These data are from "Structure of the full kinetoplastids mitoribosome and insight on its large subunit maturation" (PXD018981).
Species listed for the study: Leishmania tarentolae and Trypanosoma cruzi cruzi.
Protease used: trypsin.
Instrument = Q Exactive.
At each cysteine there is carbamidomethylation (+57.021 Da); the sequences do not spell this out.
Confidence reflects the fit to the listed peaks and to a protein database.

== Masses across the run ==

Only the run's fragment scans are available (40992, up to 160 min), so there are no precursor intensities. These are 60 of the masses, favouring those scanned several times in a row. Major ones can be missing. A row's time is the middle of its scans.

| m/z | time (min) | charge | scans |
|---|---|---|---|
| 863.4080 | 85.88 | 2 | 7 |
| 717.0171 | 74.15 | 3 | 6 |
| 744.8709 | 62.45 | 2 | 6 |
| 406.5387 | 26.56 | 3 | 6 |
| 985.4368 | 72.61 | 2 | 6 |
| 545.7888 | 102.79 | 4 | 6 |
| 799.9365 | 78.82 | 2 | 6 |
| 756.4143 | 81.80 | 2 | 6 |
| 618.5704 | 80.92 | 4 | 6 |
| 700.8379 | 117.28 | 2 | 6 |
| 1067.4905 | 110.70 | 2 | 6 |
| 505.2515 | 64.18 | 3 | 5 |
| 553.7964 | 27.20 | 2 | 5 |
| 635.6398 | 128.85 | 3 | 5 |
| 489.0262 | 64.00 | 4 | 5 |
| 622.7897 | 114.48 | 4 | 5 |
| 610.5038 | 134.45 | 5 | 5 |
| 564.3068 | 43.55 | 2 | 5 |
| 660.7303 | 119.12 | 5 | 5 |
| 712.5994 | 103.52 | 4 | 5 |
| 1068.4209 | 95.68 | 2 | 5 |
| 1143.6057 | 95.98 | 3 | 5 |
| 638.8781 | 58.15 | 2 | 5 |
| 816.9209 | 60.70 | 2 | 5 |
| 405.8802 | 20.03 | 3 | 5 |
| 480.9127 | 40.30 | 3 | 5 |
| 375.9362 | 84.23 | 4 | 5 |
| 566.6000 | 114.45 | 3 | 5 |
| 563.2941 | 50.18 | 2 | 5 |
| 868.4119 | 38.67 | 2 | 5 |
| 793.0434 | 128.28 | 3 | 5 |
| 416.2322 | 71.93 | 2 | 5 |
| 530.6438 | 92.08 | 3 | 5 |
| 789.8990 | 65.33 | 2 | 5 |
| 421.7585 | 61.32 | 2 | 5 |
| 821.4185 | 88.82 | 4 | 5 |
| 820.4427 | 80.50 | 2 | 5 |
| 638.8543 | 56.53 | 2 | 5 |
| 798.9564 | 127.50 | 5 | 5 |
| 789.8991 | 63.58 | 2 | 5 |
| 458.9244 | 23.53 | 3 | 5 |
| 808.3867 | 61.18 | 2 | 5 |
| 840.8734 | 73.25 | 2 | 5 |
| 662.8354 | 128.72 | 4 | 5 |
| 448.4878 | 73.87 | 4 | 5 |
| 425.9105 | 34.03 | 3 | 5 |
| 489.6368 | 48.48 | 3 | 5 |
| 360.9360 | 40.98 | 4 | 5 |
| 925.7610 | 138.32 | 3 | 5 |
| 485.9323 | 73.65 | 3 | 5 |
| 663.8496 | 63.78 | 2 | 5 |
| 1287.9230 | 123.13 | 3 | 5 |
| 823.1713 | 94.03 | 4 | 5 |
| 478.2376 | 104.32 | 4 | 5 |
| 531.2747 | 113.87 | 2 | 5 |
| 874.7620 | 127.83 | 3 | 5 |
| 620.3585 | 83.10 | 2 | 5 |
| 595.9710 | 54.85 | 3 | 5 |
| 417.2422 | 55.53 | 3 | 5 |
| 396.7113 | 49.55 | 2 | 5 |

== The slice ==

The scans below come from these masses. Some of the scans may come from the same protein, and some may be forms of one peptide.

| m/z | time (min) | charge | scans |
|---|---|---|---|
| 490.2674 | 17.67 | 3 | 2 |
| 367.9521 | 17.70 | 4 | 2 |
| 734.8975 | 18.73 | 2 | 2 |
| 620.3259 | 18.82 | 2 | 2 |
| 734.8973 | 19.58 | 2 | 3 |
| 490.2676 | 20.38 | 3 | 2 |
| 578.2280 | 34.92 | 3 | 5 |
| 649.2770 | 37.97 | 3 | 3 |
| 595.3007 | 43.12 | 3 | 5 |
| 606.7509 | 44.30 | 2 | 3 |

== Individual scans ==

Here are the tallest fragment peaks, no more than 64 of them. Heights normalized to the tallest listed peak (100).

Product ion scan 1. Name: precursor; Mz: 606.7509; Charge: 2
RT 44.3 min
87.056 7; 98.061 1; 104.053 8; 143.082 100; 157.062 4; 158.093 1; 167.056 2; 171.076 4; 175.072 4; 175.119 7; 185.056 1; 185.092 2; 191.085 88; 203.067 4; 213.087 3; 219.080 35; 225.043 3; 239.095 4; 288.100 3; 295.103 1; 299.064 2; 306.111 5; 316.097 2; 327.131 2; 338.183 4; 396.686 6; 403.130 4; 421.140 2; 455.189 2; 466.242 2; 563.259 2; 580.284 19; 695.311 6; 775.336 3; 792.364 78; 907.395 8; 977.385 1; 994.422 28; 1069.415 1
Annotation:
y1+ +R: 175.119
y2+ +Y: 338.183
y3+ +Q: 466.242
y4+ +N: 580.284
y5+ +D: 695.311
y6+ +P: 792.364
y6++: 396.686
y7+ +D: 907.395
y8+ +S: 994.422
b2+ +SM: 219.080
b3+ +S: 306.111
b4+ +D: 421.140
y1-NH3+: 158.093
y4-NH3+: 563.259
y6-NH3+: 775.336
b3-H2O+: 288.100
b4-H2O+: 403.130
a2+: 191.085
internal-SD-CO: 175.072
internal-SD-H2O: 185.056
internal-DP-CO: 185.092
internal-SD: 203.067
internal-DP: 213.087
internal-PDN: 327.131
internal-PDNQ: 455.189
immonium N: 87.056
immonium M: 104.053
Rank 1: SMSDPDNQYR
How sure: 0.99
Protein: pyruvate dehydrogenase (acetyl-transferring) (LtaPh_1813400, A0A640KF87)

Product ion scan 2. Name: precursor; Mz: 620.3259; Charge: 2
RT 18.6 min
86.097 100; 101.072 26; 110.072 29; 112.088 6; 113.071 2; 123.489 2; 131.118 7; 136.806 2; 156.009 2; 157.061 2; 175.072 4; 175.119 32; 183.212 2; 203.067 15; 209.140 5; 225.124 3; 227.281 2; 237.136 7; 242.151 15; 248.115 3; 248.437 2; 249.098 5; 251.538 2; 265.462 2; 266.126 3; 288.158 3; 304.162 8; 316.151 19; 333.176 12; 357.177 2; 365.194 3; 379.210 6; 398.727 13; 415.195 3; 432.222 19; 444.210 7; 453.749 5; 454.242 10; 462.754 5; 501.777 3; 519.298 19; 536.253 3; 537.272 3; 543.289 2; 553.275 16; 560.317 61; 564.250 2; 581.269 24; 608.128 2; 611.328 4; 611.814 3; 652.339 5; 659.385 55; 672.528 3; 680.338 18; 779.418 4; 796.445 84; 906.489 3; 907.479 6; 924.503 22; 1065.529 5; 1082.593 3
Annotation:
y1+ +R: 175.119
y2+ +E: 304.162
y3+ +Q: 432.222
y4+ +K: 560.317
y5+ +V: 659.385
y6+ +H: 796.445
y6++: 398.727
y7+ +Q: 924.503
y7++: 462.754
y8++ +I: 519.298
b2+ +SD: 203.067
b3+ +I: 316.151
b4+ +Q: 444.210
b5+ +H: 581.269
b6+ +V: 680.338
b9+ +KQE: 1065.529
y3-NH3+: 415.195
y4-NH3+: 543.289
y6-NH3+: 779.418
y7-H2O+: 906.489
y7-NH3+: 907.479
y7-H2O++: 453.749
y7-NH3++: 454.242
a2+: 175.072
a3+: 288.158
a5+: 553.275
a6+: 652.339
parent-H2O++: 611.328
parent-NH3++: 611.814
internal-HV-CO: 209.140
internal-HV: 237.136
internal-IQ: 242.151
internal-QH: 266.126
internal-DIQ: 357.177
internal-QHV: 365.194
internal-IQH: 379.210
immonium L/I: 86.097
immonium Q: 101.072
immonium H: 110.072
immonium R-NH3: 112.088
Rank 1: SDIQHVKQER
How sure: 0.99
Protein: pyruvate dehydrogenase (acetyl-transferring) (LtaPh_1813400, A0A640KF87)

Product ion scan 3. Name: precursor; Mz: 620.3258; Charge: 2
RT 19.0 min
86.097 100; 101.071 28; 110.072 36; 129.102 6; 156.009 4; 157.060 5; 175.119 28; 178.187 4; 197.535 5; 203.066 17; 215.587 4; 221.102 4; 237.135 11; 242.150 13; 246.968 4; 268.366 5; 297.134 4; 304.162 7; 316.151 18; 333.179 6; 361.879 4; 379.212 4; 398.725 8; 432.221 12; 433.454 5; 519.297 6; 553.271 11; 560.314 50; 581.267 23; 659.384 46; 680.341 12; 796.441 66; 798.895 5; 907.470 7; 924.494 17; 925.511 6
The same precursor as scan 2 and at about the same time. Recurring here: scan 2's y2+, y3+, y4+, y5+, y6+, y6++, y7+ and y8++.
Annotation:
y1+ +R: 175.119
y2+ +E: 304.162
y3+ +Q: 432.221
y4+ +K: 560.314
y5+ +V: 659.384
y6+ +H: 796.441
y6++: 398.725
y7+ +Q: 924.494
y8++ +I: 519.297
b2+ +SD: 203.066
b3+ +I: 316.151
b5+ +QH: 581.267
b6+ +V: 680.341
y7-NH3+: 907.470
a5+: 553.271
internal-HV: 237.135
internal-IQ: 242.150
immonium L/I: 86.097
immonium Q: 101.071
immonium H: 110.072
Rank 1: SDIQHVKQER
How sure: 0.99
Protein: pyruvate dehydrogenase (acetyl-transferring) (LtaPh_1813400, A0A640KF87)

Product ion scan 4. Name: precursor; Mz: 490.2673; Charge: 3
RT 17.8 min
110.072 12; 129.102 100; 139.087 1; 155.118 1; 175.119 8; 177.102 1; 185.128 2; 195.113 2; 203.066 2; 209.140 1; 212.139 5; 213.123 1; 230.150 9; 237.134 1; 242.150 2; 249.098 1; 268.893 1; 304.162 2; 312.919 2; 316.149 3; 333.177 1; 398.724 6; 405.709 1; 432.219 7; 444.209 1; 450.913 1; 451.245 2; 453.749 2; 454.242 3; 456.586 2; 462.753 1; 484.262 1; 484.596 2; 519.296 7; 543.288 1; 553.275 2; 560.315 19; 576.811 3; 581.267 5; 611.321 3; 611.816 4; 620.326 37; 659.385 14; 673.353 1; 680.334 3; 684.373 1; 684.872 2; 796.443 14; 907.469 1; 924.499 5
Compared with scan 2, the neutral mass is about 229.14 Da heavier. Recurring here: that scan's y2+, y3+, y4+, y5+, y6+, y6++, y7+ and y7++. Shifted by that mass: that scan's b4+ to 673.353 (b6+ here).
Annotation:
y1+ +R: 175.119
y2+ +E: 304.162
y3+ +Q: 432.219
y4+ +K: 560.315
y5+ +V: 659.385
y6+ +H: 796.443
y6++: 398.724
y7+ +Q: 924.499
y7++: 462.753
y9++ +DI: 576.811
y10++ +S: 620.326
y11++ +K: 684.373
y11+++: 456.586
b2+ +TK: 230.150
b6+: 673.353
b7++ +H: 405.709
b9++ +VK: 519.296
y4-NH3+: 543.288
y7-NH3+: 907.469
y7-H2O++: 453.749
y7-NH3++: 454.242
y10-H2O++: 611.321
y10-NH3++: 611.816
b2-H2O+: 212.139
b2-NH3+: 213.123
parent-H2O+++: 484.262
parent-NH3+++: 484.596
internal-SD: 203.066
internal-HV-CO: 209.140
internal-HV: 237.134
internal-IQ: 242.150
internal-SDI: 316.149
internal-SDIQ: 444.209
immonium H: 110.072
y11++ 13C: 684.872
Rank 1: TKSDIQHVKQER
How sure: 0.99
Protein: pyruvate dehydrogenase (acetyl-transferring) (LtaPh_1813400, A0A640KF87)

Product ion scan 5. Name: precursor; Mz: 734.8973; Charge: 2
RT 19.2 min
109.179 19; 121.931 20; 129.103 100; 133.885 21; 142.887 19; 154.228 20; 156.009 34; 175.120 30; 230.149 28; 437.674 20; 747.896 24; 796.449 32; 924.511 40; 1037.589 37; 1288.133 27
The same neutral mass as scan 4, in a different charge state. Recurring here: that scan's b2+, y1+, y6+ and y7+.
Annotation:
y1+ +R: 175.120
y6+: 796.449
y7+ +Q: 924.511
b2+ +TK: 230.149
b9+: 1037.589
Rank 1: TKSDIQHVKQER
How sure: 0.90
Protein: pyruvate dehydrogenase (acetyl-transferring) (LtaPh_1813400, A0A640KF87)

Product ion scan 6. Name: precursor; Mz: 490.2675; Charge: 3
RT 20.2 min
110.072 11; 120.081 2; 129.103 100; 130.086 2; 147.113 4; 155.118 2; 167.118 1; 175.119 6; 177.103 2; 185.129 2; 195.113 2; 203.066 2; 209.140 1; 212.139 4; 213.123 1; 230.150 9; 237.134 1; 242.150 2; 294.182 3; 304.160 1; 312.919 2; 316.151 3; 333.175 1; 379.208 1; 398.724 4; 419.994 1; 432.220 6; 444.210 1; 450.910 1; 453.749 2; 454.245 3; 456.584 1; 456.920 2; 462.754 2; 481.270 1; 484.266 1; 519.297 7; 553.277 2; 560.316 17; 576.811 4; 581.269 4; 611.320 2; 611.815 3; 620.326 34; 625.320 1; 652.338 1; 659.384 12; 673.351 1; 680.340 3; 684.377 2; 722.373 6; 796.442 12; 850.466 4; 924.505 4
The same precursor as scan 4, but 2 min later. Shared peaks include that scan's y6+, y6++, y7+, y7++, y9++, y10++, y11++ and y11+++.
Annotation:
y1+ +R: 175.119
y2+ +E: 304.160
y3+ +Q: 432.220
y4+ +K: 560.316
y5+ +V: 659.384
y6+ +H: 796.442
y6++: 398.724
y7+ +Q: 924.505
y7++: 462.754
y9++ +DI: 576.811
y10++ +S: 620.326
y11++ +K: 684.377
y11+++: 456.584
b2+ +TK: 230.150
b6+: 673.351
y7-H2O++: 453.749
y7-NH3++: 454.245
y10-H2O++: 611.320
y10-NH3++: 611.815
b2-H2O+: 212.139
b2-NH3+: 213.123
parent-H2O+++: 484.266
internal-SD: 203.066
internal-HV-CO: 209.140
internal-HV: 237.134
internal-IQ: 242.150
internal-SDI: 316.151
internal-IQH: 379.208
internal-SDIQ: 444.210
immonium H: 110.072
y11+++ 13C: 456.920
Rank 1: TKSDIQHVKQER
How sure: 0.99
Protein: pyruvate dehydrogenase (acetyl-transferring) (LtaPh_1813400, A0A640KF87)

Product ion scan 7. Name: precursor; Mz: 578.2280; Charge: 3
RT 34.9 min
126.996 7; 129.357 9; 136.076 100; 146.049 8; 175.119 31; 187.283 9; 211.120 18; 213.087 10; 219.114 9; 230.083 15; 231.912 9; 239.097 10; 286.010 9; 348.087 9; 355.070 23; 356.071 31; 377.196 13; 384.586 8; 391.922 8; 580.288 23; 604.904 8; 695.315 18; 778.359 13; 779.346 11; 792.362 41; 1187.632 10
Against scan 1, this peptide measures about 520.17 Da heavier. The peaks in common include scan 1's y1+, y4+, y5+ and y6+.
Annotation:
y1+ +R: 175.119
y4+ +NQY: 580.288
y5+ +D: 695.315
y6+ +P: 792.362
internal-DP: 213.087
immonium Y: 136.076
Rank 1: YM(+15.99)GHSM(+15.99)SDPDNQYR
How sure: 0.90
Protein: pyruvate dehydrogenase (acetyl-transferring) (LtaPh_1813400, A0A640KF87)

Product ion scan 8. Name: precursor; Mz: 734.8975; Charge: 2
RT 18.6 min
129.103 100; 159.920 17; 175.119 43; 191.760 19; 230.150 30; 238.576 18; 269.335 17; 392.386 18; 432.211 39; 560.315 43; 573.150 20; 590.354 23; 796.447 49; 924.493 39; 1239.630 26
Same neutral mass as scan 6, in a different charge state, but 2 min earlier. Recurring here: that scan's b2+, y1+, y4+, y6+ and y7+.
Annotation:
y1+ +R: 175.119
y4+ +KQE: 560.315
y6+ +HV: 796.447
y7+ +Q: 924.493
y10+ +SDI: 1239.630
b2+ +TK: 230.150
b4+ +SD: 432.211
Rank 1: TKSDIQHVKQER
How sure: 0.99
Protein: pyruvate dehydrogenase (acetyl-transferring) (LtaPh_1813400, A0A640KF87)

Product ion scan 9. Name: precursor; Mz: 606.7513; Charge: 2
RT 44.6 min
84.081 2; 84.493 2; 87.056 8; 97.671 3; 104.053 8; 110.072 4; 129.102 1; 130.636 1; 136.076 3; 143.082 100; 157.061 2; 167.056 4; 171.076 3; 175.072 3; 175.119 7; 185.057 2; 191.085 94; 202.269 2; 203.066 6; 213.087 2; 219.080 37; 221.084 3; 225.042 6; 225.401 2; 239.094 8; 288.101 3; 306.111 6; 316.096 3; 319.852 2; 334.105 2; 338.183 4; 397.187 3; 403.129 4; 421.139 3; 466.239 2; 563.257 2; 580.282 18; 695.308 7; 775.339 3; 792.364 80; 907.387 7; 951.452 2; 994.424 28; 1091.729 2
The same precursor as scan 1 and at about the same time. Shared peaks include that scan's y1+, y2+, y3+, y4+, y5+, y6+, y7+ and y8+.
Annotation:
y1+ +R: 175.119
y2+ +Y: 338.183
y3+ +Q: 466.239
y4+ +N: 580.282
y5+ +D: 695.308
y6+ +P: 792.364
y7+ +D: 907.387
y8+ +S: 994.424
b2+ +SM: 219.080
b3+ +S: 306.111
b4+ +D: 421.139
y4-NH3+: 563.257
y6-NH3+: 775.339
b3-H2O+: 288.101
b4-H2O+: 403.129
a2+: 191.085
internal-SD-CO: 175.072
internal-SD-H2O: 185.057
internal-SD: 203.066
internal-DP: 213.087
internal-MSD-H2O: 316.096
internal-MSD: 334.105
immonium N: 87.056
immonium M: 104.053
immonium Y: 136.076
Rank 1: SMSDPDNQYR
How sure: 0.99
Protein: pyruvate dehydrogenase (acetyl-transferring) (LtaPh_1813400, A0A640KF87)

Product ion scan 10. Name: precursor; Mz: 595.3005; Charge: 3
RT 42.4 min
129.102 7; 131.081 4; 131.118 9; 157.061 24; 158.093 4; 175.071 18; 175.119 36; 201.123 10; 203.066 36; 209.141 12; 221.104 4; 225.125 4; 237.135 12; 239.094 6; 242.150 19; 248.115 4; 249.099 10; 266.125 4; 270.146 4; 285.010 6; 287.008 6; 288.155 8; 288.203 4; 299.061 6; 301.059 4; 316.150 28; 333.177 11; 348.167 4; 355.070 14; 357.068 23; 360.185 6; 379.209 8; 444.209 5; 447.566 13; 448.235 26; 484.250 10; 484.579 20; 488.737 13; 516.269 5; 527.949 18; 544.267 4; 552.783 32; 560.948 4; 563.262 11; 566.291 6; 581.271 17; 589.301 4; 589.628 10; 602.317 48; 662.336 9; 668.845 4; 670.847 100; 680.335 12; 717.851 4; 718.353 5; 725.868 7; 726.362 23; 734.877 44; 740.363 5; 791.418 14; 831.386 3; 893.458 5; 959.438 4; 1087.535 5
Against scan 2, the neutral mass is about 544.24 Da heavier. Shared peaks include scan 2's b2+, b3+, b4+, b5+, b6+ and y1+. Shifted by that mass, divided by the ion's charge: scan 2's y6++ to 670.847 (y10++ here), y7++ to 734.877 (y11++ here), y8++ to 791.418 (y12++ here).
Annotation:
y1+ +R: 175.119
y2+ +I: 288.203
y3+ +C: 448.235
y4+ +D: 563.262
y5++ +R: 360.185
y7++ +QE: 488.737
y8++ +K: 552.783
y9++ +V: 602.317
y10++ +H: 670.847
y11++ +Q: 734.877
y12++ +I: 791.418
y12+++: 527.949
y13+++ +D: 566.291
b2+ +SD: 203.066
b3+ +I: 316.150
b4+ +Q: 444.209
b5+ +H: 581.271
b6+ +V: 680.335
y1-NH3+: 158.093
y6-NH3+: 831.386
y7-NH3+: 959.438
y8-NH3+: 1087.535
y8-NH3++: 544.267
y11-H2O++: 725.868
y11-NH3++: 726.362
a2+: 175.071
a3+: 288.155
parent-H2O+++: 589.301
parent-NH3+++: 589.628
internal-HV-CO: 209.141
internal-HV: 237.135
internal-IQ: 242.150
internal-QH: 266.125
internal-IQH: 379.209
Rank 1: SDIQHVKQERDCIR
How sure: 0.99
Protein: pyruvate dehydrogenase (acetyl-transferring) (LtaPh_1813400, A0A640KF87)

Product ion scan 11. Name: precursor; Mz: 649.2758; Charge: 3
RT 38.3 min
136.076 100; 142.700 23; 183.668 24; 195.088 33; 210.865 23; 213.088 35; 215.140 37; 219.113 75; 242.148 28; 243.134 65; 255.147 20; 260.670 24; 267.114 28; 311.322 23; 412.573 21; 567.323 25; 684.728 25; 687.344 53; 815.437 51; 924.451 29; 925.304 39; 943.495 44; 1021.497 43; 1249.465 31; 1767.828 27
Annotation:
y4+: 567.323
y7+ +DNQ: 924.451
y8+ +P: 1021.497
b8+: 925.304
a2+: 267.114
immonium Y: 136.076
Rank 1: YMGHSM(+15.99)SDPDNQYRTK
How sure: 0.35
Not ruled out: YM(+15.99)GHSMSDPDNQYRTK (0.25)
Protein: pyruvate dehydrogenase (acetyl-transferring) (LtaPh_1813400, A0A640KF87), if the peptide is right

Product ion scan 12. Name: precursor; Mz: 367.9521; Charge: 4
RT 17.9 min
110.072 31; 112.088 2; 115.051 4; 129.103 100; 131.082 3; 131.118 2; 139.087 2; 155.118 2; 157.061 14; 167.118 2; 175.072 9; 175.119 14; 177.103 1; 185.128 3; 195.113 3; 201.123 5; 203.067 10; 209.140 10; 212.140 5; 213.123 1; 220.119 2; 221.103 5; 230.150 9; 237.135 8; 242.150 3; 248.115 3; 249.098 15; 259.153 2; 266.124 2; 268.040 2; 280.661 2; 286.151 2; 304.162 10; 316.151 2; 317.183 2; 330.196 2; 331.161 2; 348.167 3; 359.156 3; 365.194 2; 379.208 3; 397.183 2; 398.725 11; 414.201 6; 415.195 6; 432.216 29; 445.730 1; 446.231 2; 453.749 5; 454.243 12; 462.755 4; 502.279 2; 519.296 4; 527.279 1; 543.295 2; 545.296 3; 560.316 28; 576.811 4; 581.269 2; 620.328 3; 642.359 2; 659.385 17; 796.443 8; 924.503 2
The same neutral mass as scan 5, at another charge. Shared peaks include scan 5's b2+, y1+, y6+ and y7+.
Annotation:
y1+ +R: 175.119
y2+ +E: 304.162
y4+ +KQ: 560.316
y4++: 280.661
y5+ +V: 659.385
y5++: 330.196
y6+ +H: 796.443
y6++: 398.725
y7+ +Q: 924.503
y7++: 462.755
y9++ +DI: 576.811
y10++ +S: 620.328
b2+ +TK: 230.150
b3+ +S: 317.183
b5+ +DI: 545.296
b9++: 519.296
y2-H2O+: 286.151
y3-NH3+: 415.195
y4-NH3+: 543.295
y5-NH3+: 642.359
y7-H2O++: 453.749
y7-NH3++: 454.243
b2-H2O+: 212.140
b2-NH3+: 213.123
b4-H2O+: 414.201
b5-H2O+: 527.279
internal-SD-CO: 175.072
internal-SD: 203.067
internal-HV-CO: 209.140
internal-HV: 237.135
internal-IQ: 242.150
internal-QH: 266.124
internal-SDI: 316.151
internal-KSD: 331.161
internal-QHV: 365.194
internal-IQH: 379.208
immonium H: 110.072
immonium R-NH3: 112.088
Rank 1: TKSDIQHVKQER
How sure: 0.98
Protein: pyruvate dehydrogenase (acetyl-transferring) (LtaPh_1813400, A0A640KF87)

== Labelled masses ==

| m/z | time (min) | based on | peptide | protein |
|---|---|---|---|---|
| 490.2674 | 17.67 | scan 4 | TKSDIQHVKQER | pyruvate dehydrogenase (acetyl-transferring) (A0A640KF87) |
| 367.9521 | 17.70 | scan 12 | TKSDIQHVKQER | pyruvate dehydrogenase (acetyl-transferring) (A0A640KF87) |
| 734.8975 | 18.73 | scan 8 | TKSDIQHVKQER | pyruvate dehydrogenase (acetyl-transferring) (A0A640KF87) |
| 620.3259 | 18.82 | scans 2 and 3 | SDIQHVKQER | pyruvate dehydrogenase (acetyl-transferring) (A0A640KF87) |
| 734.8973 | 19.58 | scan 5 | TKSDIQHVKQER | pyruvate dehydrogenase (acetyl-transferring) (A0A640KF87) |
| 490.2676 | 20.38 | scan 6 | TKSDIQHVKQER | pyruvate dehydrogenase (acetyl-transferring) (A0A640KF87) |
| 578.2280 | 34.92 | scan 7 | YM(+15.99)GHSM(+15.99)SDPDNQYR | pyruvate dehydrogenase (acetyl-transferring) (A0A640KF87) |
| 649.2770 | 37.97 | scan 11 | YMGHSM(+15.99)SDPDNQYRTK (only a guess) | pyruvate dehydrogenase (acetyl-transferring) (A0A640KF87), if the peptide is right |
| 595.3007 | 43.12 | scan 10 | SDIQHVKQERDCIR | pyruvate dehydrogenase (acetyl-transferring) (A0A640KF87) |
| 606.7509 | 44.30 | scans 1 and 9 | SMSDPDNQYR | pyruvate dehydrogenase (acetyl-transferring) (A0A640KF87) |

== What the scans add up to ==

- Scans 1, 2, 3, 4, 5, 6, 7, 8, 9, 10 and 12: 5 peptides of pyruvate dehydrogenase (acetyl-transferring) (LtaPh_1813400, A0A640KF87). These scans cover residues 280-309 of its 378 residues. Scan 11 may belong here too.